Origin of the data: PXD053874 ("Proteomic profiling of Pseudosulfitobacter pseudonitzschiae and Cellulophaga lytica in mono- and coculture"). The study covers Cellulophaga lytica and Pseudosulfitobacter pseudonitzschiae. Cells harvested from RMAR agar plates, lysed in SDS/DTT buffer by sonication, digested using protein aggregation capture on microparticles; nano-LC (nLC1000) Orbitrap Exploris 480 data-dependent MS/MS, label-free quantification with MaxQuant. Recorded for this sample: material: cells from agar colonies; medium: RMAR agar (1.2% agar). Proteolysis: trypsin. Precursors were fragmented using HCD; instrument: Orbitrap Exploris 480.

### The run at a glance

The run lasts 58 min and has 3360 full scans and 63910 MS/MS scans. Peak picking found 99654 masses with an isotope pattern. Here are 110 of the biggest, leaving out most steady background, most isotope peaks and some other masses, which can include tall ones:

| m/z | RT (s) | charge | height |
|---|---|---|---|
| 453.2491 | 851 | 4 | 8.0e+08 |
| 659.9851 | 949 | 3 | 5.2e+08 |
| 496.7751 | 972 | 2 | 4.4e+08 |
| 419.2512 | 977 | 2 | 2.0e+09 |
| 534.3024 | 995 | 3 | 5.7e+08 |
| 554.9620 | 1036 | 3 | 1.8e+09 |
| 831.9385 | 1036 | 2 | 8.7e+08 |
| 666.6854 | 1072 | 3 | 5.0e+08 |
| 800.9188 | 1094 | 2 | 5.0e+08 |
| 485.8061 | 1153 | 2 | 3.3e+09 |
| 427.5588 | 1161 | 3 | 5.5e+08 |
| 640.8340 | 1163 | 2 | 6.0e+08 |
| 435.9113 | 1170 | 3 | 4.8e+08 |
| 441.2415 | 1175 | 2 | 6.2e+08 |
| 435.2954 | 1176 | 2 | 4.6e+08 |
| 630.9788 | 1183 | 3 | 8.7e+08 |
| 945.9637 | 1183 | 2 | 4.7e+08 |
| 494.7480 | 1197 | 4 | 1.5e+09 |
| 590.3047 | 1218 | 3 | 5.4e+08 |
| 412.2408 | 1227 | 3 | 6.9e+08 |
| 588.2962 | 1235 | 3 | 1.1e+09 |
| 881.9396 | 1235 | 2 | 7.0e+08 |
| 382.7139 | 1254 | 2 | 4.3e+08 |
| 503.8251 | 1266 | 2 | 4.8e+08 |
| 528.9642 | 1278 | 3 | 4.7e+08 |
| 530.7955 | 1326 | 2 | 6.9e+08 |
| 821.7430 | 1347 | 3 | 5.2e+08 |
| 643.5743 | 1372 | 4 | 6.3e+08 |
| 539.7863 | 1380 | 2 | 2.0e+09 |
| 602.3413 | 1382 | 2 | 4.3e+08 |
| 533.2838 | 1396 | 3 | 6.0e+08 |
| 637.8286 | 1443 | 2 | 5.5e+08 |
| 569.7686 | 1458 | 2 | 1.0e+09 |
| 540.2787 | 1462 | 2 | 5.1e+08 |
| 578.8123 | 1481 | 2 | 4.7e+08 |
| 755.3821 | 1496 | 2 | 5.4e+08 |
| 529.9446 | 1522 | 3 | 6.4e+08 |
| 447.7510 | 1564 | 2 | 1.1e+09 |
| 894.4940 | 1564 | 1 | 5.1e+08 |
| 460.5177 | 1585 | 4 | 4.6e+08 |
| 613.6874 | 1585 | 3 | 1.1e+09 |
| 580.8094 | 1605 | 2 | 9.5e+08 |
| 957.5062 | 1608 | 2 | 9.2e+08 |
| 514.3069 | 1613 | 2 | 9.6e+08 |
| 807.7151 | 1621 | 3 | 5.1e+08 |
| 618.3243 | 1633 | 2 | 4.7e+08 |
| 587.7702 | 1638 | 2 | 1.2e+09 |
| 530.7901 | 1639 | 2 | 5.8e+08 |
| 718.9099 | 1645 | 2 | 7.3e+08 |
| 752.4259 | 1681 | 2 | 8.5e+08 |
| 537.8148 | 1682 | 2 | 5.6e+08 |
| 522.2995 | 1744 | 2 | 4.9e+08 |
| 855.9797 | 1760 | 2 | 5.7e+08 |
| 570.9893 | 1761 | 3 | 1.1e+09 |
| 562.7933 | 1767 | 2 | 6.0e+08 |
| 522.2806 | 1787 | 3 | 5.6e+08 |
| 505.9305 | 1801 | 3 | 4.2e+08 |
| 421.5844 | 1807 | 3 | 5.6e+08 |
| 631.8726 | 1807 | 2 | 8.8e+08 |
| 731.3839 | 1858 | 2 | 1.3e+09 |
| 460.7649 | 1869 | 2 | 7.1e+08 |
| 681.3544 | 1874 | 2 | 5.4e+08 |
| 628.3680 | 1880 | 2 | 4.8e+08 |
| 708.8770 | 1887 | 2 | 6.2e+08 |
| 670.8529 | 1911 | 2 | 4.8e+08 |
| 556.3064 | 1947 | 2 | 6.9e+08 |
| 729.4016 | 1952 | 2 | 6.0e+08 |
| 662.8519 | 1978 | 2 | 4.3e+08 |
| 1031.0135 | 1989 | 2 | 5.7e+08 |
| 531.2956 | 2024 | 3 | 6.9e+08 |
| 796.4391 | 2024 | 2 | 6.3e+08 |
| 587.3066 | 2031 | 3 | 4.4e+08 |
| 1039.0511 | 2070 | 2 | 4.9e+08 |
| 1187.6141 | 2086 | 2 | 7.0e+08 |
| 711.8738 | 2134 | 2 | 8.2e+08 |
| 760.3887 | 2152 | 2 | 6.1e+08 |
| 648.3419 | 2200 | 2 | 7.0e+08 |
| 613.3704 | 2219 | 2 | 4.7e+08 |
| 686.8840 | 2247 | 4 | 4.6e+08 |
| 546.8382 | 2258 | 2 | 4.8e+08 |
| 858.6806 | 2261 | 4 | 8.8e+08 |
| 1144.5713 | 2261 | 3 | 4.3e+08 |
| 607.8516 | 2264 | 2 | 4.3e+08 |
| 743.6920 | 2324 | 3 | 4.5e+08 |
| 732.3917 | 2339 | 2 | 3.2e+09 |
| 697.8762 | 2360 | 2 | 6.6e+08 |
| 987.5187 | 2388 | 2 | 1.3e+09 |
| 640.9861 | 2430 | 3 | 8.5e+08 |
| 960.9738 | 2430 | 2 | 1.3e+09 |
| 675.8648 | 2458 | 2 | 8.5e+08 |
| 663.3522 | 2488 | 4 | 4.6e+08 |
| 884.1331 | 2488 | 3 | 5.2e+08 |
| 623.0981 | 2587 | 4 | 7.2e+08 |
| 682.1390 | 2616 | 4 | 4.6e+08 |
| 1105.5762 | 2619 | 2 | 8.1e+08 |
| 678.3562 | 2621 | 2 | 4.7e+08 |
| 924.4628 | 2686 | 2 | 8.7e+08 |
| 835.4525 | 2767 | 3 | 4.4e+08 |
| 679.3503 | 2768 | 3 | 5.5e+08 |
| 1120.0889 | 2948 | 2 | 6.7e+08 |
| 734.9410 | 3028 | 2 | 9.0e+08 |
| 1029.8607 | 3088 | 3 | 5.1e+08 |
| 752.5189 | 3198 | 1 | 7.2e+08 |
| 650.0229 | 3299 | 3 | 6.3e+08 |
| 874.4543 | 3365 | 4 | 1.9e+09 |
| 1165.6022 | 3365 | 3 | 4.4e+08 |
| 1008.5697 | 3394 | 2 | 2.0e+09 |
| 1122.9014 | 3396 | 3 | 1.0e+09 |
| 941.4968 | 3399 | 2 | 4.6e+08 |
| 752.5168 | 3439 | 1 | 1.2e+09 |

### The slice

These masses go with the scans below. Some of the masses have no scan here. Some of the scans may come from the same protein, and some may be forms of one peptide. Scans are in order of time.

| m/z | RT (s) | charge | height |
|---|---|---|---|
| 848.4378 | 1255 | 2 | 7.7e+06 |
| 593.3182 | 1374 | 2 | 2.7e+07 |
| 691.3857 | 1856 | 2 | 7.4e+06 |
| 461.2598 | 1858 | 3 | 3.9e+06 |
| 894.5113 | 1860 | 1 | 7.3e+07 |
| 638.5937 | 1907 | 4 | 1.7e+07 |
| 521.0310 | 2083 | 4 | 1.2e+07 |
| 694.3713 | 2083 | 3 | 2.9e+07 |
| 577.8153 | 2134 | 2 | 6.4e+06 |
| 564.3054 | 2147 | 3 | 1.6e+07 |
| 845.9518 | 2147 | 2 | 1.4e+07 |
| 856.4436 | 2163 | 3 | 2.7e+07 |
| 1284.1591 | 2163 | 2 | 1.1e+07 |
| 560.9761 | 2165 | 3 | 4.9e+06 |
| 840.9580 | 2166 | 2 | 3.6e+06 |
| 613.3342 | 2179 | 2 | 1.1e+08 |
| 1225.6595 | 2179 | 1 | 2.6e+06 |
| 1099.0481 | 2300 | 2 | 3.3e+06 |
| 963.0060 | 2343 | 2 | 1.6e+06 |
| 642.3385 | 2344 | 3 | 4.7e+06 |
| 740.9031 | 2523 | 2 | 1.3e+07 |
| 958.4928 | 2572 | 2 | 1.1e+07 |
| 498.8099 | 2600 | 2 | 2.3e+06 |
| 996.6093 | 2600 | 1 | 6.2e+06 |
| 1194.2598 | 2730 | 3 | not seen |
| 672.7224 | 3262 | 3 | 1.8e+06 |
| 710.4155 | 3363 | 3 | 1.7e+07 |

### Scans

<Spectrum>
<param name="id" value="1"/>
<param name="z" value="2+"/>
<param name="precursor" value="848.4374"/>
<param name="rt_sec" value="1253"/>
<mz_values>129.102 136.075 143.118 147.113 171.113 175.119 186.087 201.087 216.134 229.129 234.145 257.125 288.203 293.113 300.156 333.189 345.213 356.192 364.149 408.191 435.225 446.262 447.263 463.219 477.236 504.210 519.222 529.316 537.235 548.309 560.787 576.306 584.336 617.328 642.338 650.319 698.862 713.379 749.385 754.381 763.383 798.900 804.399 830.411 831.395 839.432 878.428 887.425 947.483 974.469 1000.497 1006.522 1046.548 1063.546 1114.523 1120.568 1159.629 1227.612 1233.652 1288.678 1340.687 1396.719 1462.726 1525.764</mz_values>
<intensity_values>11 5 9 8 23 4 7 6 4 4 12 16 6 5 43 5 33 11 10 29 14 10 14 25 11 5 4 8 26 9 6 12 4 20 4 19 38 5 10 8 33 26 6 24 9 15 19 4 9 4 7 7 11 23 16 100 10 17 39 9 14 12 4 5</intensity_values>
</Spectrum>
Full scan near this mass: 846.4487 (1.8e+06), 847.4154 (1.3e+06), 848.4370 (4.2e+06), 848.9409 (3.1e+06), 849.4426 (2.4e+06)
Matched peaks: y1-H2O (129.102), immonium Y (136.075), a2 (143.118), y1 (147.113), b2 (171.113), int. AE (201.087), y2-H2O (216.134), y2 (234.145), int. EY (293.113), b3 (300.156), int. AEY (364.149), y3 (408.191), a4 (435.225), b4 (463.219), int. AEYL (477.236), int. IEC[+71.0371]S (504.210), y4-H2O (519.222), y4 (537.235), a5 (548.309), y10 2+ (560.787), b5 (576.306), y11 2+ (617.328), y5 (650.319), y12 2+ (698.862), y6 (749.385), y13-H2O 2+ (754.381), y13 2+ (763.383), y14 2+ (798.900), precursor-H2O 2+ (839.432), y7 (878.428), b9 (947.483), y8 (1006.522), b10 (1046.548), y9 (1063.546), y10 (1120.568), b11 (1159.629), y11 (1233.652), b12 (1288.678), y12 (1396.719), b13 (1462.726), y13 (1525.764)
Match: VAEYLGGKEVIEC[+71.0371]SK
Est. probability: 90%

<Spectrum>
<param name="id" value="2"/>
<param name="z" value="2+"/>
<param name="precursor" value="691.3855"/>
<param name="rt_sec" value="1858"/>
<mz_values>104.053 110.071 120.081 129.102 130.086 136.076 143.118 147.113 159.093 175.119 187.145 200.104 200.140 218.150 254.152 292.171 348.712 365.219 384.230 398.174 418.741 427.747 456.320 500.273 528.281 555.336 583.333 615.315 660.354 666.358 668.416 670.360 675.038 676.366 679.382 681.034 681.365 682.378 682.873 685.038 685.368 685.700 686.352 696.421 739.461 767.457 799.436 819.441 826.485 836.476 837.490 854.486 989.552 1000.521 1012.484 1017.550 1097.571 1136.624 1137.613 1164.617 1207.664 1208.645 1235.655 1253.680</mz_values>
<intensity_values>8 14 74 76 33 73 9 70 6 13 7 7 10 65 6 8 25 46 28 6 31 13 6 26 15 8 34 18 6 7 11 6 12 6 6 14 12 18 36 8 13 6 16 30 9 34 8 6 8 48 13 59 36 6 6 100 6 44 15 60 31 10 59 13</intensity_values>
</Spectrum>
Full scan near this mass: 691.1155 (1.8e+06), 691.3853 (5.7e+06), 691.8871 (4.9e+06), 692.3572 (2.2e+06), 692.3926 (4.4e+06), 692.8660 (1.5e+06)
Matched peaks: immonium F (120.081), y1-H2O (129.102), y1-NH3 (130.086), immonium Y (136.076), y1 (147.113), int. AGA (200.104), y2-H2O (200.140), y2 (218.150), b6 2+ (292.171), b7 2+ (348.712), y3 (365.219), b8 2+ (384.230), int. SYF (398.174), b9-H2O 2+ (418.741), b9 2+ (427.747), b10-H2O 2+ (500.273), y4 (528.281), a6 (555.336), b6 (583.333), y5 (615.315), precursor-H2O 2+ (682.378), precursor-NH3 2+ (682.873), y6 (686.352), b7 (696.421), a8 (739.461), b8 (767.457), y7 (799.436), a9 (826.485), b9-H2O (836.476), b9 (854.486), a10 (989.552), b10-NH3 (1000.521), b10 (1017.550), a11 (1136.624), b11 (1164.617), a12 (1207.664), b12 (1235.655)
Match: RAGANIIASYFAK
Est. probability: 99%

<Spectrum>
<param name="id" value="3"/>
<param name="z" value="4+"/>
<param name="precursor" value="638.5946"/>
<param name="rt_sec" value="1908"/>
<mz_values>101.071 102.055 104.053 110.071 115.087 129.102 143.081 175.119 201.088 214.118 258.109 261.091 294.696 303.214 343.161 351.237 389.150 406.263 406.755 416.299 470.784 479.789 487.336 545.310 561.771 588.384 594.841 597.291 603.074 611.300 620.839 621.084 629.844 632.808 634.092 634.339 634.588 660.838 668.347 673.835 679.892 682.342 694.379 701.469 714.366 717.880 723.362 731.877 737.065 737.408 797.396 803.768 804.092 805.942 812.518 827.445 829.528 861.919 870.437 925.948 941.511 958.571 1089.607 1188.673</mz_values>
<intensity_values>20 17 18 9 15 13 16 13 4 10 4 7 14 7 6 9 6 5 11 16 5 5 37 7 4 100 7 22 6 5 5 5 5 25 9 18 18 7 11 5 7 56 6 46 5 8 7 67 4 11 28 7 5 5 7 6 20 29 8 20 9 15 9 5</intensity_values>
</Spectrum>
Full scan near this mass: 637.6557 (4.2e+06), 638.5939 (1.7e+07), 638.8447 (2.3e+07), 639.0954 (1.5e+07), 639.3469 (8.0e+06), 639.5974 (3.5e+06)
Matched peaks: immonium Q (101.071), immonium E (102.055), immonium M (104.053), immonium H (110.071), a2 (115.087), b2 (143.081), y1 (175.119), int. AE (201.088), b3 (214.118), int. EQ (258.109), int. ME (261.091), y5 2+ (294.696), y2 (303.214), b4 (343.161), y6 2+ (351.237), int. MEQ (389.150), y7-H2O 2+ (406.263), y7-NH3 2+ (406.755), y3 (416.299), y8-H2O 2+ (470.784), y8 2+ (479.789), y4 (487.336), y9 2+ (545.310), y5 (588.384), y10 2+ (594.841), b11 2+ (597.291), y21 4+ (603.074), b12 2+ (632.808), precursor-H2O 4+ (634.092), precursor-NH3 4+ (634.339), precursor-NH3 4+ isotope (634.588), b13-NH3 2+ (673.835), y12 2+ (679.892), b13 2+ (682.342), y18 3+ (694.379), y6 (701.469), b7 (714.366), b14-NH3 2+ (723.362), b14 2+ (731.877), y19 3+ (737.065), y13 2+ (737.408), b15 2+ (797.396), y21 3+ (803.768), y14 2+ (805.942), b8 (827.445), y7 (829.528), b16 2+ (861.919), b17 2+ (925.948), y8 (958.571), y9 (1089.607), y10 (1188.673)
Match: AAAEKGWLNHDAVVMEQLTAIKR
Est. probability: 99%

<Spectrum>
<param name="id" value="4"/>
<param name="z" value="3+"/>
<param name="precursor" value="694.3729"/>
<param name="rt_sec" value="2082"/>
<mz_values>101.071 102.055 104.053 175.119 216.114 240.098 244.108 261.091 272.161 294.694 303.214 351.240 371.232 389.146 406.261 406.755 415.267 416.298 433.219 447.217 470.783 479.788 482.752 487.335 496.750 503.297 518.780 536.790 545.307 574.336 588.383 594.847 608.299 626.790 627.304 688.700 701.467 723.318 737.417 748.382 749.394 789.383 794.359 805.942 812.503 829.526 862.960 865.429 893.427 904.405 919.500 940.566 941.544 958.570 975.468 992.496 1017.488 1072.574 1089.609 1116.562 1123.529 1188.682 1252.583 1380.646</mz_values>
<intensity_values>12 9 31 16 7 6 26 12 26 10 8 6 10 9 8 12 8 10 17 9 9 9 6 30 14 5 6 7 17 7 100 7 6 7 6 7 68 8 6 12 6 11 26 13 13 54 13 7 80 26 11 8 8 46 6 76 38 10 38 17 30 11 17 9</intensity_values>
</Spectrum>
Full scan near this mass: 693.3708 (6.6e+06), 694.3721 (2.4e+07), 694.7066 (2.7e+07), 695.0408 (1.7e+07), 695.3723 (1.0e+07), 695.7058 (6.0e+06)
Relative to scan 3, this peptide measures about 470.25 Da lighter. The peaks in common include that scan's y7, y8, y8 2+, y9, y9 2+, y10, y10 2+ and y14 2+. Shifted by that mass, divided by the ion's charge: that scan's b7 to 244.108 (b2 here), b13 2+ to 447.217 (b8 2+ here), b14 2+ to 496.750 (b9 2+ here), b16 2+ to 626.790 (b11 2+ here).
Matched peaks: immonium Q (101.071), immonium E (102.055), immonium M (104.053), y1 (175.119), a2 (216.114), b2 (244.108), int. ME (261.091), y5 2+ (294.694), y2 (303.214), y6 2+ (351.240), int. MEQ (389.146), y7-H2O 2+ (406.261), y7-NH3 2+ (406.755), y7 2+ (415.267), y3 (416.298), b8 2+ (447.217), y8-H2O 2+ (470.783), y8 2+ (479.788), y4 (487.335), b9 2+ (496.750), y9-NH3 2+ (536.790), y9 2+ (545.307), y5 (588.383), y10 2+ (594.847), b5 (608.299), b11 2+ (626.790), precursor-NH3 3+ (688.700), y6 (701.467), b6 (723.318), b14-NH3 2+ (789.383), b7 (794.359), y14 2+ (805.942), y7-NH3 (812.503), y7 (829.526), y15 2+ (862.960), a8 (865.429), b8 (893.427), y16 2+ (919.500), y8-H2O (940.566), y8-NH3 (941.544), y8 (958.570), b9-NH3 (975.468), b9 (992.496), y9-NH3 (1072.574), y9 (1089.609), b10 (1123.529), y10 (1188.682), b11 (1252.583), b12 (1380.646)
Match: GWLNHDAVVMEQLTAIKR
Est. probability: 99%

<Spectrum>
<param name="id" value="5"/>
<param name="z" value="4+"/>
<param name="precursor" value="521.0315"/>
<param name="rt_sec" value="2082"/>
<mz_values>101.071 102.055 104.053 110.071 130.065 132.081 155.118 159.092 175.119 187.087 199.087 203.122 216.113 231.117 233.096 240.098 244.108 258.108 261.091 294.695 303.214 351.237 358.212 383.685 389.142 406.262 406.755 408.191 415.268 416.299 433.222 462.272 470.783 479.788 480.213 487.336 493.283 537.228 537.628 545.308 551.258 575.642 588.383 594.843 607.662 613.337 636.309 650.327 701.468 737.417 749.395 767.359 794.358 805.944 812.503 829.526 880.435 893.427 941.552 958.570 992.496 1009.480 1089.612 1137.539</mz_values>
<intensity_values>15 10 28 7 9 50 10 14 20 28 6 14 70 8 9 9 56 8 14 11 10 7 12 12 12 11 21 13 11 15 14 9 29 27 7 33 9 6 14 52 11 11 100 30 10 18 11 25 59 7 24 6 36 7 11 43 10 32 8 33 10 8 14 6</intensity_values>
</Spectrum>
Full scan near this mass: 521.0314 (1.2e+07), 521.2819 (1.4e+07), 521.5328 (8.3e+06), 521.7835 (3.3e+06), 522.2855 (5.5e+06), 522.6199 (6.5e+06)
The same neutral mass as scan 4, in a different charge state and at about the same time. Recurring here: scan 4's y7, y7 2+, y8, y8 2+, y9, y9 2+, y10 2+ and y14 2+.
Matched peaks: immonium Q (101.071), immonium E (102.055), immonium M (104.053), immonium H (110.071), immonium W (159.092), y1 (175.119), int. VM-CO (203.122), a2 (216.113), int. VM (231.117), int. ME-CO (233.096), int. EQ-H2O (240.098), b2 (244.108), int. EQ (258.108), int. ME (261.091), y5 2+ (294.695), y2 (303.214), y6 2+ (351.237), y7-H2O 2+ (406.262), y7-NH3 2+ (406.755), y7 2+ (415.268), y3 (416.299), y8-H2O 2+ (470.783), y8 2+ (479.788), y4 (487.336), y14 3+ (537.628), y9 2+ (545.308), y15 3+ (575.642), y5 (588.383), y10 2+ (594.843), y16 3+ (613.337), y6 (701.468), b7 (794.358), y14 2+ (805.944), y7-NH3 (812.503), y7 (829.526), b8 (893.427), y8 (958.570), b9 (992.496), y9 (1089.612)
Match: GWLNHDAVVMEQLTAIKR
Est. probability: 99%

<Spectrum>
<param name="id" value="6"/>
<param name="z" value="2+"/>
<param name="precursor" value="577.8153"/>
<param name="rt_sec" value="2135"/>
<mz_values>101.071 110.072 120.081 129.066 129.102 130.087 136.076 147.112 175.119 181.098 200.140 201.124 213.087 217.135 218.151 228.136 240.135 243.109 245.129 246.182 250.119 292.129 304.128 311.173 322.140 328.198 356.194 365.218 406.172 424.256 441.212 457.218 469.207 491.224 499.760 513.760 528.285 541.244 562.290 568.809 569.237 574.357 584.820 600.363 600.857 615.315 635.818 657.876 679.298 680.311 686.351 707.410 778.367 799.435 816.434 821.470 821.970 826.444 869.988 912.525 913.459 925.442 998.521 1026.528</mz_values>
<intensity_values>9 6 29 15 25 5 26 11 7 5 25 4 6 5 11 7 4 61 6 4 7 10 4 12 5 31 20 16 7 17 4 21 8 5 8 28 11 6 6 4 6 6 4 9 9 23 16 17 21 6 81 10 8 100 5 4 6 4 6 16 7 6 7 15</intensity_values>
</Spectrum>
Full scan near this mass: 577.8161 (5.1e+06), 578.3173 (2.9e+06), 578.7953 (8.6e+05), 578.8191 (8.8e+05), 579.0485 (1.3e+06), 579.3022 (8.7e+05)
Against scan 2, the neutral mass is about 227.14 Da lighter. Recurring here: scan 2's y1, y2, y3, y4, y5, y6 and y7. Moved by the same mass: that scan's b6 to 356.194 (b4 here).
Matched peaks: a2 (101.071), immonium F (120.081), b2 (129.066), y1-H2O (129.102), y1-NH3 (130.087), immonium Y (136.076), y1 (147.112), y2-H2O (200.140), y2-NH3 (201.124), y2 (218.151), int. NI (228.136), b3 (243.109), int. ASY-H2O (304.128), int. ASY (322.140), a4 (328.198), b4 (356.194), y3 (365.218), int. ASYF (469.207), y4 (528.285), precursor-H2O 2+ (568.809), y5 (615.315), y6 (686.351), y7 (799.435), y8 (912.525)
Match: GANIIASYFAK
Est. probability: 99%

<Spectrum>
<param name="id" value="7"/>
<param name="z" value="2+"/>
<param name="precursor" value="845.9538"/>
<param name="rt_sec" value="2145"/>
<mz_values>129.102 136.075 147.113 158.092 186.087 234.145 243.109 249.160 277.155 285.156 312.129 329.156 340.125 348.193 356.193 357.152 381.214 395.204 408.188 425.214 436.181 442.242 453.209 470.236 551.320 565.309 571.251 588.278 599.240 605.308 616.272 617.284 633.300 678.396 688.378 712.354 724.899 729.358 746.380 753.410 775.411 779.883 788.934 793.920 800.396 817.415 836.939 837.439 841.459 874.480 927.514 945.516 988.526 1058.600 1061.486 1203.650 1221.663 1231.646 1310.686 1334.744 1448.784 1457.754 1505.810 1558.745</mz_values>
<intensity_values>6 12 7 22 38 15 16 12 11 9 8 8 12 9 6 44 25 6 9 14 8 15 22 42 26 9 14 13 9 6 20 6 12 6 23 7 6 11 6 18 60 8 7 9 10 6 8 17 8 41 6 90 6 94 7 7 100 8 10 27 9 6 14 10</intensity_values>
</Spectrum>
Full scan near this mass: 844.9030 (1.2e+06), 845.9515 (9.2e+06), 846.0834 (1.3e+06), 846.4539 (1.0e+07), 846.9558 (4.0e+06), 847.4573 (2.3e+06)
Matched peaks: y1-H2O (129.102), immonium Y (136.075), y1 (147.113), a2 (158.092), b2 (186.087), y2 (234.145), b3 (243.109), int. LY-CO (249.160), int. LY (277.155), int. GNL (285.156), a4 (329.156), b4-NH3 (340.125), int. YLA (348.193), int. AGNL (356.193), b4 (357.152), y3 (381.214), int. AVSH (395.204), a5 (442.242), b5-NH3 (453.209), b5 (470.236), y5 (551.320), a6 (605.308), b6-NH3 (616.272), b6 (633.300), y6 (688.378), y13 2+ (724.899), b7-NH3 (729.358), b7 (746.380), y14 2+ (753.410), y7 (775.411), y15 2+ (788.934), b8-NH3 (800.396), b8 (817.415), precursor-H2O 2+ (836.939), precursor-NH3 2+ (837.439), y8 (874.480), y9-H2O (927.514), y9 (945.516), y10 (1058.600), y11-H2O (1203.650), y11 (1221.663), b13 (1310.686), y12 (1334.744), y13 (1448.784), b14 (1457.754), y14 (1505.810)
Match: NAGNLYLAVSHGIFSK
Est. probability: 99%

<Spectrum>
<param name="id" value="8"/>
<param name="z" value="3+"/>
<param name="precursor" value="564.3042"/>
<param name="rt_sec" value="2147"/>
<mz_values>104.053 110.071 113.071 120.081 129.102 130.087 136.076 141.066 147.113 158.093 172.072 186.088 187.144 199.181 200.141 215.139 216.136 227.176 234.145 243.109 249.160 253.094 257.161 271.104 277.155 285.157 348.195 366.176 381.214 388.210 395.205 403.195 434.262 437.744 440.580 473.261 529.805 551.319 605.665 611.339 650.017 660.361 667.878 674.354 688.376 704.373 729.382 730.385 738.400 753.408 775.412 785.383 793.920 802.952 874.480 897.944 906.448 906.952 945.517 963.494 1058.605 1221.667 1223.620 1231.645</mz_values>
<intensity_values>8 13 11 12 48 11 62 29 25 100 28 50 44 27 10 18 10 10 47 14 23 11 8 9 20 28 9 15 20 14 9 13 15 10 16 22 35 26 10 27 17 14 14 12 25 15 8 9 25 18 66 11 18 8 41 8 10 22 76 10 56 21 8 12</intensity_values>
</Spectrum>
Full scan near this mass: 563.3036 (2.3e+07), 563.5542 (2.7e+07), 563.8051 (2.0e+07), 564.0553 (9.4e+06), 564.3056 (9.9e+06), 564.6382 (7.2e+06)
Same neutral mass as scan 7, in a different charge state and at about the same time. Recurring here: scan 7's y5, y6, y7, y8, y9, y10, y11 and y14 2+.
Matched peaks: immonium H (110.071), immonium F (120.081), y1-H2O (129.102), y1-NH3 (130.087), immonium Y (136.076), y1 (147.113), a2 (158.093), int. GN (172.072), b2 (186.088), y2-H2O (216.136), y2 (234.145), b3 (243.109), int. LY-CO (249.160), int. LY (277.155), int. GNL (285.157), int. YLA (348.195), y3 (381.214), y7 2+ (388.210), int. AVSH (395.205), y8 2+ (437.744), y9 2+ (473.261), y10 2+ (529.805), y5 (551.319), y11 2+ (611.339), y12 2+ (667.878), y6 (688.376), b14 2+ (729.382), y14 2+ (753.408), y7 (775.412), y8 (874.480), y9 (945.517), y10 (1058.605), y11 (1221.667)
Match: NAGNLYLAVSHGIFSK
Est. probability: 99%

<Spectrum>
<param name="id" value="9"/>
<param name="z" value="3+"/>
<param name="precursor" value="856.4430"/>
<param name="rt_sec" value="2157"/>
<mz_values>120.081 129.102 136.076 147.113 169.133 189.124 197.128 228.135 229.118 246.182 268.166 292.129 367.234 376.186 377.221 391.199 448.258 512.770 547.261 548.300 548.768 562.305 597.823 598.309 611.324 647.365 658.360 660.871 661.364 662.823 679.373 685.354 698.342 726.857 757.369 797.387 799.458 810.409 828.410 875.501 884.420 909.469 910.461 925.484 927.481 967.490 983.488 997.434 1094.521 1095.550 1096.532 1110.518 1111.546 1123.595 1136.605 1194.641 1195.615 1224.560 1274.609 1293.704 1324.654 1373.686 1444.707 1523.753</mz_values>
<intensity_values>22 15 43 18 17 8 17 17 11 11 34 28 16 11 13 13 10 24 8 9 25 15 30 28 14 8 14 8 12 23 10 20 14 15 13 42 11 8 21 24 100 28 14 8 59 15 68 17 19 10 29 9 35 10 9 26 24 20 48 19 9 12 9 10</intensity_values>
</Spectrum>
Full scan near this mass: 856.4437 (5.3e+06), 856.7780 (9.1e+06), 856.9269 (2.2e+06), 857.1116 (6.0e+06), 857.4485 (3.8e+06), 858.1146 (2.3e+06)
Matched peaks: y1-H2O (129.102), immonium Y (136.076), y1 (147.113), int. VP-CO (169.133), int. VP (197.128), int. QV (228.135), int. EV (229.118), y2 (246.182), int. PVA (268.166), int. YQ (292.129), int. VPVA (367.234), y3 (377.221), int. VYQ (391.199), y4 (448.258), b9 2+ (512.770), b10 2+ (562.305), b11 2+ (597.823), y5 (611.324), int. PVAVYQ (658.360), y7 (797.387), b7-H2O (810.409), b7 (828.410), y8 (884.420), b8-H2O (909.469), b8-NH3 (910.461), b8 (927.481), y9 (983.488), y10-NH3 (1094.521), y10 (1111.546), b10 (1123.595), b11 (1194.641), y11 (1274.609), b12 (1293.704), y12 (1373.686), y13 (1444.707)
Match: EIKNEVDVPVAVYQVSGEYAMVK
Est. probability: 99%

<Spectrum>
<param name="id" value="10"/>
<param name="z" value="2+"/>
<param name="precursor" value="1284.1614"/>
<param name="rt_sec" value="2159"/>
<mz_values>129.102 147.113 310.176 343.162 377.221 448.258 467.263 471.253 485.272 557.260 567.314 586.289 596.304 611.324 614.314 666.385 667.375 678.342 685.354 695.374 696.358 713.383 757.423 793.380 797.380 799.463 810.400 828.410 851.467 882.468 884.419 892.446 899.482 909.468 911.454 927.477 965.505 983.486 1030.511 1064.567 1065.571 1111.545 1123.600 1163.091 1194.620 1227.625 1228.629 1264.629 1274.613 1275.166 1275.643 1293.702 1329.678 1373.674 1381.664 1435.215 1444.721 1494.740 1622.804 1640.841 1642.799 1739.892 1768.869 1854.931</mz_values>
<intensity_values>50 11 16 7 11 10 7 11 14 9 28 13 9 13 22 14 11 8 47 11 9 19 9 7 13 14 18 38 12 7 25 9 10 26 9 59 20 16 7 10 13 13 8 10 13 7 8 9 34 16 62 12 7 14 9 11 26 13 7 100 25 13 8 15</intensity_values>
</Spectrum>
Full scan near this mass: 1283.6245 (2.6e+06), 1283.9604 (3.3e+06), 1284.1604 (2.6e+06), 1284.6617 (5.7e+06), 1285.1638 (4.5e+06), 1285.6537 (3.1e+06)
Same neutral mass as scan 9, at another charge and at about the same time. Recurring here: that scan's y5, y7, y8, y9, y10, y11, y12 and y13.
Matched peaks: y1-H2O (129.102), y1 (147.113), int. NEV (343.162), y3 (377.221), y4 (448.258), b4-H2O (467.263), int. KNEV (471.253), b4 (485.272), b5-H2O (596.304), y5 (611.324), b5 (614.314), y12-H2O 2+ (678.342), b6-H2O (695.374), b6-NH3 (696.358), b6 (713.383), y7 (797.380), b7-H2O (810.400), b7 (828.410), y8 (884.419), a8 (899.482), b8-H2O (909.468), b8 (927.477), y9 (983.486), y10 (1111.545), b10 (1123.600), y21 2+ (1163.091), y11 (1274.613), precursor-NH3 2+ (1275.643), b12 (1293.702), y12 (1373.674), y13 (1444.721), y15 (1640.841), y16 (1739.892), y17 (1854.931)
Match: EIKNEVDVPVAVYQVSGEYAMVK
Est. probability: 99%
Likely also present: ANSGVFLQDRYEIQVLDNNNNDTYVNGQVGSIYK, charge 3, m/z 1283.29; its peaks: y2 (310.176), y5 (567.314), y6 (666.385), y8 (851.467), y9 (965.505), y10 (1064.567)

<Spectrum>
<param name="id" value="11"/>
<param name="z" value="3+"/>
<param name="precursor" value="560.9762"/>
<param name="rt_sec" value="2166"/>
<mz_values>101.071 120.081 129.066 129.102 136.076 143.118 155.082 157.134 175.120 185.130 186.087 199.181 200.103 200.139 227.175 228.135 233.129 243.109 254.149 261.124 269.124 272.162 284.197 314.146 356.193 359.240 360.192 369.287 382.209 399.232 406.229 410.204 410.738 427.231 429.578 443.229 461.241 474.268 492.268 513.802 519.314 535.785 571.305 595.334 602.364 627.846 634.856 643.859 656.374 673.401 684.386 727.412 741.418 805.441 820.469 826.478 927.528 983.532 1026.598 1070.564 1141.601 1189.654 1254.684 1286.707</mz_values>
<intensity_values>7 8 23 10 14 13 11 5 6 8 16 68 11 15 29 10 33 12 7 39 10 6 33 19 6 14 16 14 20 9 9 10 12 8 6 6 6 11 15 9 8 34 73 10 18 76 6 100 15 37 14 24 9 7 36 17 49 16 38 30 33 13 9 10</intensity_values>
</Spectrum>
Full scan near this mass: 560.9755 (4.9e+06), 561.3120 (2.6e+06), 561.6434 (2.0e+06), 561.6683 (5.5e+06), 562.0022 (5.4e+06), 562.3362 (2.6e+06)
Matched peaks: a2 (101.071), immonium F (120.081), b2 (129.066), immonium Y (136.076), int. IA-CO (157.134), y1 (175.120), int. IA (185.130), int. AN (186.087), b3 (200.103), int. AK (200.139), int. NI (228.135), int. GAN (243.109), int. IAS-H2O (254.149), int. IAS (272.162), b4 (314.146), int. GANI (356.193), y3 (359.240), b5-NH3 (410.204), y7 2+ (410.738), b5 (427.231), y4 (474.268), y8 2+ (492.268), y9 2+ (535.785), y10 2+ (571.305), y5 (602.364), y11 2+ (627.846), y6-NH3 (656.374), y6 (673.401), y12 2+ (684.386), y13 2+ (741.418), y15 2+ (805.441), y7 (820.469), y8 (983.532), y9 (1070.564), y10 (1141.601), y11 (1254.684)
Match: AGANIIASYFAKDAIR
Est. probability: 99%
Likely also present: LIGIPYVTVAHITTGK, charge 3, m/z 561.67; its peaks: b2 (227.175), b3 (284.197), y4 (406.229), y5 (519.314), y7 (727.412), y8 (826.478), y9 (927.528), y10 (1026.598), y11 (1189.654), y12 (1286.707)

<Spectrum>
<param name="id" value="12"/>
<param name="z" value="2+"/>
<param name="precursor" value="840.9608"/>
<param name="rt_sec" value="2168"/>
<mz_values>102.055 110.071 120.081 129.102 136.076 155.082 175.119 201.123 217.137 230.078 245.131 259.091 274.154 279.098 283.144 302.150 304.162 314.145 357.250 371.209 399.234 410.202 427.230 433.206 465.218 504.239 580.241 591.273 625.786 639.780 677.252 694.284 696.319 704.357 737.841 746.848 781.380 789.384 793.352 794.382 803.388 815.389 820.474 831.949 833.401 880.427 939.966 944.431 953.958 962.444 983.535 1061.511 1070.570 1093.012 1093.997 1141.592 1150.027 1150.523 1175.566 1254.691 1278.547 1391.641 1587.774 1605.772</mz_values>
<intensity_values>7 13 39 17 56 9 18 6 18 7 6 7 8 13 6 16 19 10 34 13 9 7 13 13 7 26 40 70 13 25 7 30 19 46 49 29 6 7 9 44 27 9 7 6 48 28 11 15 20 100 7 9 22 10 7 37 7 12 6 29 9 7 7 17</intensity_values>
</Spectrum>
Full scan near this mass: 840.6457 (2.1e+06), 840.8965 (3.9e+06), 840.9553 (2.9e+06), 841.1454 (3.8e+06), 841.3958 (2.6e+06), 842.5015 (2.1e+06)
The same neutral mass as scan 11, in a different charge state and at about the same time. Recurring here: that scan's b4, b5, y1, y7, y8, y9, y10 and y11.
Matched peaks: immonium F (120.081), immonium Y (136.076), y1 (175.119), b4 (314.145), a5 (399.234), b5-NH3 (410.202), b5 (427.230), y7 (820.474), precursor-H2O 2+ (831.949), y8 (983.535), y9 (1070.570), y10 (1141.592), y11 (1254.691)
Match: AGANIIASYFAKDAIR
Est. probability: 90%
Likely also present: MISSLHDENNHITIPGFYDNVEELSAEER, charge 4, m/z 840.65; its peaks: b2 (245.131), y2 (304.162), y3 (433.206), y4 (504.239), y5 (591.273), y6 (704.357), y7 (833.401), y8 (962.444), y9 (1061.511), b12 (1391.641), b14 (1605.772)

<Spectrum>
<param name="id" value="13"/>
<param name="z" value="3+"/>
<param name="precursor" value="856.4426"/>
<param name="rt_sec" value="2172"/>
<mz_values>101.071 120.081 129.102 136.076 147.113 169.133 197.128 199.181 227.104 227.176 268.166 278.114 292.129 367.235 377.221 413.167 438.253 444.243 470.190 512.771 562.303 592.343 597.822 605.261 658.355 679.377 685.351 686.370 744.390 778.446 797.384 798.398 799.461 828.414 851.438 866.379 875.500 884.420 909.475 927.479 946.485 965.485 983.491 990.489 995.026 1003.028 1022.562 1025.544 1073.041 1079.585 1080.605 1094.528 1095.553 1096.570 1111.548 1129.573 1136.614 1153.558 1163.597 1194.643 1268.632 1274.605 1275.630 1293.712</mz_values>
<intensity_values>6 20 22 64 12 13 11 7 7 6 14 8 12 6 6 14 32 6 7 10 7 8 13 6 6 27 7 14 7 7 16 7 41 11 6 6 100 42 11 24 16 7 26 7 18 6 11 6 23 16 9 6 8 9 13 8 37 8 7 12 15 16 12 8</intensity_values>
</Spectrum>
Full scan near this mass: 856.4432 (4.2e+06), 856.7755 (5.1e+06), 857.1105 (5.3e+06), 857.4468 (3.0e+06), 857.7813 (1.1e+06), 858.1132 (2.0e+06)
Same precursor as scan 9 and at about the same time. Recurring here: that scan's b12, y1, y3, y7, y8, y9, y10 and y11.
Matched peaks: immonium Q (101.071), y1-H2O (129.102), immonium Y (136.076), y1 (147.113), int. PVA (268.166), int. VPVA (367.235), y3 (377.221), b9 2+ (512.771), b10 2+ (562.303), b11 2+ (597.822), int. PVAVYQ (658.355), y7 (797.384), b7 (828.414), y8 (884.420), b8-H2O (909.475), b8 (927.479), y9-H2O (965.485), y9 (983.491), y10-NH3 (1094.528), y10 (1111.548), b11 (1194.643), y11 (1274.605), b12 (1293.712)
Match: EIKNEVDVPVAVYQVSGEYAMVK
Est. probability: 99%

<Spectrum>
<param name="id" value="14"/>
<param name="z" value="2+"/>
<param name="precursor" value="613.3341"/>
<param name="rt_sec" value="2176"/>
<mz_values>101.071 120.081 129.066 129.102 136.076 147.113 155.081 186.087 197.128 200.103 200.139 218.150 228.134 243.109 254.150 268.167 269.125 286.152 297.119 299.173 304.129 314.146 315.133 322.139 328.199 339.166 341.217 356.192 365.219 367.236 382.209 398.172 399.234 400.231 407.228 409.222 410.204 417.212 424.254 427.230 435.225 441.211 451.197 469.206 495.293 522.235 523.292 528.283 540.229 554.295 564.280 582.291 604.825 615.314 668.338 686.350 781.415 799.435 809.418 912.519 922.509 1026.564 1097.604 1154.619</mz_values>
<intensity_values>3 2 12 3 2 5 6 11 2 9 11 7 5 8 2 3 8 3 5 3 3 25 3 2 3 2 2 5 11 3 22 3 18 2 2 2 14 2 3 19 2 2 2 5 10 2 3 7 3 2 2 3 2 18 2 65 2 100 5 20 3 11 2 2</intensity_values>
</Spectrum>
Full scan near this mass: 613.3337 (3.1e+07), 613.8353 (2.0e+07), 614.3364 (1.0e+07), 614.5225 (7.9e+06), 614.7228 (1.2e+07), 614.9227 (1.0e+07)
Against scan 6, this peptide measures about 71.04 Da heavier. Shared peaks include that scan's y1, y2, y3, y4, y5, y6, y7 and y8. Shifted by that mass: that scan's b2 to 200.103 (b3 here), b3 to 314.146 (b4 here), b4 to 427.230 (b5 here).
Matched peaks: a2 (101.071), immonium F (120.081), b2 (129.066), y1-H2O (129.102), immonium Y (136.076), y1 (147.113), int. AN (186.087), b3 (200.103), y2-H2O (200.139), y2 (218.150), int. NI (228.134), int. GAN (243.109), a4 (286.152), b4-NH3 (297.119), int. ANI (299.173), int. ASY-H2O (304.129), b4 (314.146), int. ASY (322.139), int. NII (341.217), int. GANI (356.192), y3 (365.219), int. SYF (398.172), a5 (399.234), b5-H2O (409.222), b5-NH3 (410.204), b5 (427.230), int. IASY (435.225), int. ASYF (469.206), b6-NH3 (523.292), y4 (528.283), precursor-NH3 2+ (604.825), y5 (615.314), y6-H2O (668.338), y6 (686.350), y7 (799.435), y8 (912.519), y9 (1026.564), y10 (1097.604), y11 (1154.619)
Match: AGANIIASYFAK
Est. probability: 99%

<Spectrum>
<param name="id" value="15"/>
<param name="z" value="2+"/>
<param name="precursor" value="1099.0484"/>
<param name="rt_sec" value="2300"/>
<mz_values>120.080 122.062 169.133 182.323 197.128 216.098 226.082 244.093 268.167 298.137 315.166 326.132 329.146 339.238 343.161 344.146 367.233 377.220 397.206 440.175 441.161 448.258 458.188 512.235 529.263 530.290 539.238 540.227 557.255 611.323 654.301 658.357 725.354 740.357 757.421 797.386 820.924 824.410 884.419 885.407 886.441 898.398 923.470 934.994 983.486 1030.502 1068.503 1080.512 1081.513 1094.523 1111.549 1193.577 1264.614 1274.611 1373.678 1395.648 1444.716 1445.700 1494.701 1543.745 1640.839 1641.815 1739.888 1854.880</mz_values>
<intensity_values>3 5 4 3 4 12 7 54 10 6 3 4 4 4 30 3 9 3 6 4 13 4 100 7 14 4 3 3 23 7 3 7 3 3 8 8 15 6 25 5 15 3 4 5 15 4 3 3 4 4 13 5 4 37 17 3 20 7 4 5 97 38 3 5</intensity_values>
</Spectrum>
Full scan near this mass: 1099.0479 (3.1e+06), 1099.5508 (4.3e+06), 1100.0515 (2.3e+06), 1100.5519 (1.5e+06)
Relative to scan 13, the neutral mass is about 370.22 Da lighter. Shared peaks include that scan's y3, y7, y8, y9, y10 and y11. Shifted by that mass: that scan's b7 to 458.188 (b4 here), b8 to 557.255 (b5 here), b11 to 824.410 (b8 here), b12 to 923.470 (b9 here).
Matched peaks: int. VP-CO (169.133), int. VP (197.128), a2 (216.098), b2-H2O (226.082), b2 (244.093), int. PVA (268.167), a3 (315.166), b3-NH3 (326.132), b3 (343.161), int. EVD (344.146), int. VPVA (367.233), y3 (377.220), b4-H2O (440.175), b4-NH3 (441.161), y4 (448.258), b4 (458.188), a5 (529.263), b5-NH3 (540.227), b5 (557.255), y5 (611.323), b6 (654.301), int. PVAVYQ (658.357), y6 (740.357), y7 (797.386), y15 2+ (820.924), b8 (824.410), y8 (884.419), b9 (923.470), y9 (983.486), y10-NH3 (1094.523), y10 (1111.549), y11 (1274.611), y12 (1373.678), y13 (1444.716), y15 (1640.839), y16 (1739.888)
Match: NEVDVPVAVYQVSGEYAMVK
Est. probability: 99%

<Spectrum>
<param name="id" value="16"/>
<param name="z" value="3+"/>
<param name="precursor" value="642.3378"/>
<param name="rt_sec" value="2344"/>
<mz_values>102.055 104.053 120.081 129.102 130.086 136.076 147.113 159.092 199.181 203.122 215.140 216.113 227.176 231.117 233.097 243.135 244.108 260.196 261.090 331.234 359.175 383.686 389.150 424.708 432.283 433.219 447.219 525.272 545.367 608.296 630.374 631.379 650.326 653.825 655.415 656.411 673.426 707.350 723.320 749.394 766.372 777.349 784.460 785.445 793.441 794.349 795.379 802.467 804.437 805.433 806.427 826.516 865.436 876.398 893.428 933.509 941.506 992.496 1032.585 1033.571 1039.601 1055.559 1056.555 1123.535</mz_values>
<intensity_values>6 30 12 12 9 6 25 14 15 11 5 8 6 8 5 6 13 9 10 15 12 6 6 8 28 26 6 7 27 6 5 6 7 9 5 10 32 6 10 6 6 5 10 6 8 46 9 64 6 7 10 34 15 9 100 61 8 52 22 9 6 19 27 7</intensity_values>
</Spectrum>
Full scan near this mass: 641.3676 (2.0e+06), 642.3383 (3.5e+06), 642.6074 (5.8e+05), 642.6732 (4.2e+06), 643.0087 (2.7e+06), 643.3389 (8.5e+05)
Against scan 4, this peptide measures about 156.11 Da lighter. The peaks in common include that scan's b2, b5, b6, b8, b8 2+, b9 and b10. Moved by the same mass: that scan's y2 to 147.113 (y1 here), y3 to 260.196 (y2 here), y4 to 331.234 (y3 here), y5 to 432.283 (y4 here), y6 to 545.367 (y5 here).
Matched peaks: immonium E (102.055), immonium M (104.053), y1-H2O (129.102), y1-NH3 (130.086), y1 (147.113), immonium W (159.092), int. VM-CO (203.122), int. LT (215.140), a2 (216.113), int. VM (231.117), int. ME-CO (233.097), b2 (244.108), y2 (260.196), int. ME (261.090), y3 (331.234), int. MEQ (389.150), y4 (432.283), b8 2+ (447.219), y5 (545.367), b5 (608.296), y6-H2O (655.415), y6 (673.426), b6 (723.320), y7-H2O (784.460), y7-NH3 (785.445), y7 (802.467), a8 (865.436), b8-NH3 (876.398), b8 (893.428), y8 (933.509), b9 (992.496), y9 (1032.585), b10 (1123.535)
Match: GWLNHDAVVMEQLTAIK
Est. probability: 99%

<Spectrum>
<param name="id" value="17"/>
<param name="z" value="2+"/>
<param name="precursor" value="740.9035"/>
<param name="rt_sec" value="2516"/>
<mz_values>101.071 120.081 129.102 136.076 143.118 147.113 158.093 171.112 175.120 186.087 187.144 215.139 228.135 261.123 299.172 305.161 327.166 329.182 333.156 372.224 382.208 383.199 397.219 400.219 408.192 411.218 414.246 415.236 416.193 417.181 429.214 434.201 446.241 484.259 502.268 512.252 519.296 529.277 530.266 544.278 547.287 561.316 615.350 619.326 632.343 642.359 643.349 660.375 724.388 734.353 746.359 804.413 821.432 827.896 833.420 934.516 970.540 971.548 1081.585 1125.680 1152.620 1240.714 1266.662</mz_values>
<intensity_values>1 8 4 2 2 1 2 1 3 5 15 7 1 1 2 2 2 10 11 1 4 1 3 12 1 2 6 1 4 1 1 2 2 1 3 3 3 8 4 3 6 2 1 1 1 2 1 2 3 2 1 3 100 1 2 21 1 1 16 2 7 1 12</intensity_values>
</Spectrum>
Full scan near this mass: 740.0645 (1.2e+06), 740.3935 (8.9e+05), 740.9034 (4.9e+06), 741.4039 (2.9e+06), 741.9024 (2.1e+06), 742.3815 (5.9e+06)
Matched peaks: immonium F (120.081), immonium Y (136.076), y1-NH3 (158.093), y1 (175.120), int. NA (186.087), a2 (187.144), b2 (215.139), int. IN (228.135), int. PY (261.123), int. INA (299.172), b3 (329.182), int. NAF (333.156), a4 (372.224), b4-H2O (382.208), y4-NH3 (397.219), b4 (400.219), int. PYF (408.192), y7 2+ (411.218), y4 (414.246), int. INAF (446.241), a5 (519.296), b5-H2O (529.277), b5-NH3 (530.266), b5 (547.287), y5 (561.316), b6-H2O (642.359), b6-NH3 (643.349), b6 (660.375), y6 (724.388), y7-NH3 (804.413), y7 (821.432), y8 (934.516), y9 (1081.585), y10 (1152.620), y11 (1266.662)
Match: TINAFIPYFPAAR
Est. probability: 99%

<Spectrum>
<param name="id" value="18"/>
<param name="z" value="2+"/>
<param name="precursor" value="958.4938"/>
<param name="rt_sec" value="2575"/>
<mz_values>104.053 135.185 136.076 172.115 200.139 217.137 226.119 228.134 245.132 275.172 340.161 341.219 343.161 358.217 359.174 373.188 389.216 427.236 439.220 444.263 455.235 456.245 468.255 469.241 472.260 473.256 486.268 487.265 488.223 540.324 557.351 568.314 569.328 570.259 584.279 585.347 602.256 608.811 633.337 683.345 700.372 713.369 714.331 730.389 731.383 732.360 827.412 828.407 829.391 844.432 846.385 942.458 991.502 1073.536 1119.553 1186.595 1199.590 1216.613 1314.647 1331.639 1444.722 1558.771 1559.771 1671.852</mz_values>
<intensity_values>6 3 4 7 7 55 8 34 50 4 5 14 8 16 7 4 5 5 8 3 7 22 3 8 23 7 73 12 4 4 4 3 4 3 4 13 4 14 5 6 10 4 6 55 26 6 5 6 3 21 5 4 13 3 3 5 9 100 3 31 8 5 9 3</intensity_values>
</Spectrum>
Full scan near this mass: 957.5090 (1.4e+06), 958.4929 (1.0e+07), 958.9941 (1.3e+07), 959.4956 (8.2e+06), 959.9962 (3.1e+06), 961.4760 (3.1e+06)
Matched peaks: immonium M (104.053), int. LN-CO (200.139), a2 (217.137), int. PQ (226.119), int. LN (228.134), b2 (245.132), y2 (275.172), int. PNQ (340.161), int. ILN (341.219), int. NLD (343.161), b3 (358.217), int. FNP (359.174), int. PQF (373.188), y3 (389.216), a4 (444.263), b4-NH3 (455.235), int. LNLD (456.245), y4-H2O (468.255), y4-NH3 (469.241), b4 (472.260), y4 (486.268), a5 (557.351), b5-NH3 (568.314), b5 (585.347), y10 2+ (608.811), y5 (633.337), b6-NH3 (683.345), b6 (700.372), y6-NH3 (713.369), y6 (730.389), y7-NH3 (827.412), y7 (844.432), y8 (991.502), y9 (1119.553), b10 (1186.595), y10-NH3 (1199.590), y10 (1216.613), y11 (1331.639), y12 (1444.722), y13 (1558.771), y13 isotope (1559.771), y14 (1671.852)
Match: MILNLDPQFNPFPNQK
Est. probability: 99%

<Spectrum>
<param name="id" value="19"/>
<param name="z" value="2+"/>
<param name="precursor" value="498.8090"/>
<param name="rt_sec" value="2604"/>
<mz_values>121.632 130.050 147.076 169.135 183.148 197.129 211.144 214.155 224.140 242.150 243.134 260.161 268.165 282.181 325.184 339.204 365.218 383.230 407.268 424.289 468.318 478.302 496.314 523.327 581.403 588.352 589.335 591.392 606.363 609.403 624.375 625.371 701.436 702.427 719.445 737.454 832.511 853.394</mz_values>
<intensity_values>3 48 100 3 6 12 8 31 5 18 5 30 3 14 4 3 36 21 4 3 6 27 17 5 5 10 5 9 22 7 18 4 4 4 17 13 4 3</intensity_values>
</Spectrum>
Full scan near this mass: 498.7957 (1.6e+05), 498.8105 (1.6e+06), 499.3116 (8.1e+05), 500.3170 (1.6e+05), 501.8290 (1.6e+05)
Matched peaks: y1-NH3 (130.050), y1 (147.076), int. IP-CO (183.148), int. IP (211.144), a2 (214.155), b2-H2O (224.140), b2 (242.150), y2-NH3 (243.134), y2 (260.161), int. PLA (282.181), b3 (339.204), int. PLAT (383.230), int. PLATI (496.314), b5 (523.327), b6-H2O (606.363), b6 (624.375), b7-H2O (719.445), b7 (737.454)
Match: QIPLATILQ
Est. probability: 99%

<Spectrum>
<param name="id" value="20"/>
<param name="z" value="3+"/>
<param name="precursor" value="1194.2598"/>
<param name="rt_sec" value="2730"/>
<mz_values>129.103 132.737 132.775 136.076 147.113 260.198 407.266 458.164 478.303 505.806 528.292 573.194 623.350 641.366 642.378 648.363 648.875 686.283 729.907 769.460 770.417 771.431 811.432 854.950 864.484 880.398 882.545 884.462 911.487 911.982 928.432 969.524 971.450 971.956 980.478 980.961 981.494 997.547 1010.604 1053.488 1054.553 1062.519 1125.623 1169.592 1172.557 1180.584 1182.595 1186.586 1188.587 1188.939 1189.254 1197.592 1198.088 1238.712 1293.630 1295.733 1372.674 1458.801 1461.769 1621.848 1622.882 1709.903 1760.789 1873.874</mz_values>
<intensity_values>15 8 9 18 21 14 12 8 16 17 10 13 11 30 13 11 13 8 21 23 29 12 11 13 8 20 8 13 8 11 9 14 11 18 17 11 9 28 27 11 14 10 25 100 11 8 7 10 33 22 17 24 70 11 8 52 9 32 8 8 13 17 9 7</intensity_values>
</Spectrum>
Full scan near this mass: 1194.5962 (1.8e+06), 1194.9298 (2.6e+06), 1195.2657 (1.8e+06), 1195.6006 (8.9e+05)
Matched peaks: no assignments
Match: unidentified

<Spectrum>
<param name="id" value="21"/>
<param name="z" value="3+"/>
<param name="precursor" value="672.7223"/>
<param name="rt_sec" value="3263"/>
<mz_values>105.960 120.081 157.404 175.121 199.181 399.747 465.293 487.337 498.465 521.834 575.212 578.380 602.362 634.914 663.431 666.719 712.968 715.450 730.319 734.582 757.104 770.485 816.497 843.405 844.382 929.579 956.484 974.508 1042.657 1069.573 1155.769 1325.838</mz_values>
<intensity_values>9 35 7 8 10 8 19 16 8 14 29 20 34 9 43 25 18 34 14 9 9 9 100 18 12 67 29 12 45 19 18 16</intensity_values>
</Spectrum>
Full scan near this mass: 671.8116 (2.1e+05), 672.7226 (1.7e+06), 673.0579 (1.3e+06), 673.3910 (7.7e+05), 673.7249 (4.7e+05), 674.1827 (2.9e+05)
Matched peaks: immonium F (120.081), y1 (175.121), y7-H2O 2+ (399.747), y8 2+ (465.293), y4 (487.337), y9 2+ (521.834), b5-NH3 (575.212), y10 2+ (578.380), y5 (602.362), y11 2+ (634.914), y12 2+ (663.431), precursor-H2O 3+ (666.719), y13 2+ (712.968), y6 (715.450), b7-H2O (730.319), y14 2+ (770.485), y7 (816.497), b8-H2O (843.405), b8-NH3 (844.382), y8 (929.579), b9-H2O (956.484), b9 (974.508), y9 (1042.657), b10-H2O (1069.573), y10 (1155.769), y12 (1325.838)
Match: QSFNDVGLLLLTIDALKR
Est. probability: 99%

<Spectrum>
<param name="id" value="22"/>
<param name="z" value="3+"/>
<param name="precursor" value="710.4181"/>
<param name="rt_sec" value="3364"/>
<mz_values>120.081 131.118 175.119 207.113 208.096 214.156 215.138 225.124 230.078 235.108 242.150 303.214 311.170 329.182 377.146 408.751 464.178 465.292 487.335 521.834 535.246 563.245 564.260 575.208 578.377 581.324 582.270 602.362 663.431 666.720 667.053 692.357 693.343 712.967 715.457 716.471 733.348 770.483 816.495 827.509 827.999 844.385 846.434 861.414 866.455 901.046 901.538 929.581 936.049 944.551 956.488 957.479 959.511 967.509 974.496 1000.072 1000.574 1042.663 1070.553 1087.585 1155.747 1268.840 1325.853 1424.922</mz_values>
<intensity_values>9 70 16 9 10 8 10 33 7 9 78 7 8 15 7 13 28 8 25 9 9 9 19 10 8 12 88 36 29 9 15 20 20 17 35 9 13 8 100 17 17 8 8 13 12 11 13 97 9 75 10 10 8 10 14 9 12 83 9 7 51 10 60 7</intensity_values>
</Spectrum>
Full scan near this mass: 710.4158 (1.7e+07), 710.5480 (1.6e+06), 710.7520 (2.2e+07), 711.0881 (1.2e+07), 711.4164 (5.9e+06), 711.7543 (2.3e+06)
Relative to scan 21, the neutral mass is about 113.09 Da heavier. Shared peaks include that scan's y9, y9 2+, y10, y10 2+, y12, y12 2+, y13 2+ and y14 2+. Moved by the same mass: that scan's b9 to 1087.585 (b10 here).
Matched peaks: immonium F (120.081), y1 (175.119), int. SF-CO (207.113), a2 (214.156), int. LT (215.138), b2-NH3 (225.124), int. ND (230.078), int. SF (235.108), b2 (242.150), y2 (303.214), b3-H2O (311.170), b3 (329.182), int. FND (377.146), y7 2+ (408.751), int. SFND (464.178), y8 2+ (465.292), y4 (487.335), y9 2+ (521.834), y10 2+ (578.377), y5 (602.362), y12 2+ (663.431), y13 2+ (712.967), y14 2+ (770.483), y7 (816.495), y15 2+ (827.509), b8-NH3 (844.385), b8 (861.414), y8 (929.581), y17-NH3 2+ (936.049), y17 2+ (944.551), b9-H2O (956.488), b9-NH3 (957.479), b9 (974.496), y18-NH3 2+ (1000.072), y18-NH3 2+ isotope (1000.574), y9 (1042.663), b10-NH3 (1070.553), b10 (1087.585), y10 (1155.747), y11 (1268.840), y12 (1325.853), y13 (1424.922)
Match: LQSFNDVGLLLLTIDALKR
Est. probability: 99%

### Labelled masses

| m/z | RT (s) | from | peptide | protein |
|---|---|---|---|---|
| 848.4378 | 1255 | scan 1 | VAEYLGGKEVIEC[+71.0371]SK | Ribose-phosphate pyrophosphokinase (F0RAW5) |
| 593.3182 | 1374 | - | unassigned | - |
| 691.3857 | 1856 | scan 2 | RAGANIIASYFAK | Delta-aminolevulinic acid dehydratase (F0R9Q1) |
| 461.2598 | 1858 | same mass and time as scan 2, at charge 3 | RAGANIIASYFAK | Delta-aminolevulinic acid dehydratase (F0R9Q1) |
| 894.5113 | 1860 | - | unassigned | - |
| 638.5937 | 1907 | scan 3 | AAAEKGWLNHDAVVMEQLTAIKR | Delta-aminolevulinic acid dehydratase (F0R9Q1) |
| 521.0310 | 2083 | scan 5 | GWLNHDAVVMEQLTAIKR | Delta-aminolevulinic acid dehydratase (F0R9Q1) |
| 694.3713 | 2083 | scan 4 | GWLNHDAVVMEQLTAIKR | Delta-aminolevulinic acid dehydratase (F0R9Q1) |
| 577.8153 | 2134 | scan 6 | GANIIASYFAK | Delta-aminolevulinic acid dehydratase (F0R9Q1) |
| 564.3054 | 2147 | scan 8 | NAGNLYLAVSHGIFSK | Ribose-phosphate pyrophosphokinase (F0RAW5) |
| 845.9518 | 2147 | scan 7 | NAGNLYLAVSHGIFSK | Ribose-phosphate pyrophosphokinase (F0RAW5) |
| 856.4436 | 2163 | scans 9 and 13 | EIKNEVDVPVAVYQVSGEYAMVK | Delta-aminolevulinic acid dehydratase (F0R9Q1) |
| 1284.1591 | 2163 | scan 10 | EIKNEVDVPVAVYQVSGEYAMVK | Delta-aminolevulinic acid dehydratase (F0R9Q1) |
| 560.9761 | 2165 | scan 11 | AGANIIASYFAKDAIR | Delta-aminolevulinic acid dehydratase (F0R9Q1) |
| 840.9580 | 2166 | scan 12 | AGANIIASYFAKDAIR | Delta-aminolevulinic acid dehydratase (F0R9Q1) |
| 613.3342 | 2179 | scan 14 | AGANIIASYFAK | Delta-aminolevulinic acid dehydratase (F0R9Q1) |
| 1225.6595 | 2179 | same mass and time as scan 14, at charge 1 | AGANIIASYFAK | Delta-aminolevulinic acid dehydratase (F0R9Q1) |
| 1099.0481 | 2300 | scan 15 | NEVDVPVAVYQVSGEYAMVK | Delta-aminolevulinic acid dehydratase (F0R9Q1) |
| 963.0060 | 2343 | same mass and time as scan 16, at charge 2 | GWLNHDAVVMEQLTAIK | Delta-aminolevulinic acid dehydratase (F0R9Q1) |
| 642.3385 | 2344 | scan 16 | GWLNHDAVVMEQLTAIK | Delta-aminolevulinic acid dehydratase (F0R9Q1) |
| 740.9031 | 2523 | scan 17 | TINAFIPYFPAAR | Ribose-phosphate pyrophosphokinase (F0RAW5) |
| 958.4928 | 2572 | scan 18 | MILNLDPQFNPFPNQK | Ribose-phosphate pyrophosphokinase (F0RAW5) |
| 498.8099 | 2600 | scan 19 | QIPLATILQ | Ribose-phosphate pyrophosphokinase (F0RAW5) |
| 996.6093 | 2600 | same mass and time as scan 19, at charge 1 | QIPLATILQ | Ribose-phosphate pyrophosphokinase (F0RAW5) |
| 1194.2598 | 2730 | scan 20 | unassigned | - |
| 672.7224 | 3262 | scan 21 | QSFNDVGLLLLTIDALKR | Ribose-phosphate pyrophosphokinase (F0RAW5) |
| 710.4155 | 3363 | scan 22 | LQSFNDVGLLLLTIDALKR | Ribose-phosphate pyrophosphokinase (F0RAW5) |

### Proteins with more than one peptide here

- Scans 1, 7, 8, 17, 18, 19, 21 and 22: 7 peptides of Ribose-phosphate pyrophosphokinase (Celly_1697, F0RAW5). These scans cover residues 1-16, 50-68, 73-85, 166-180, 228-243 and 272-280 of its 280 residues.
- Scans 2, 3, 4, 5, 6, 9, 10, 11, 12, 13, 14, 15 and 16: 9 peptides of Delta-aminolevulinic acid dehydratase (Celly_1559, F0R9Q1). These scans cover residues 265-326 of its 329 residues.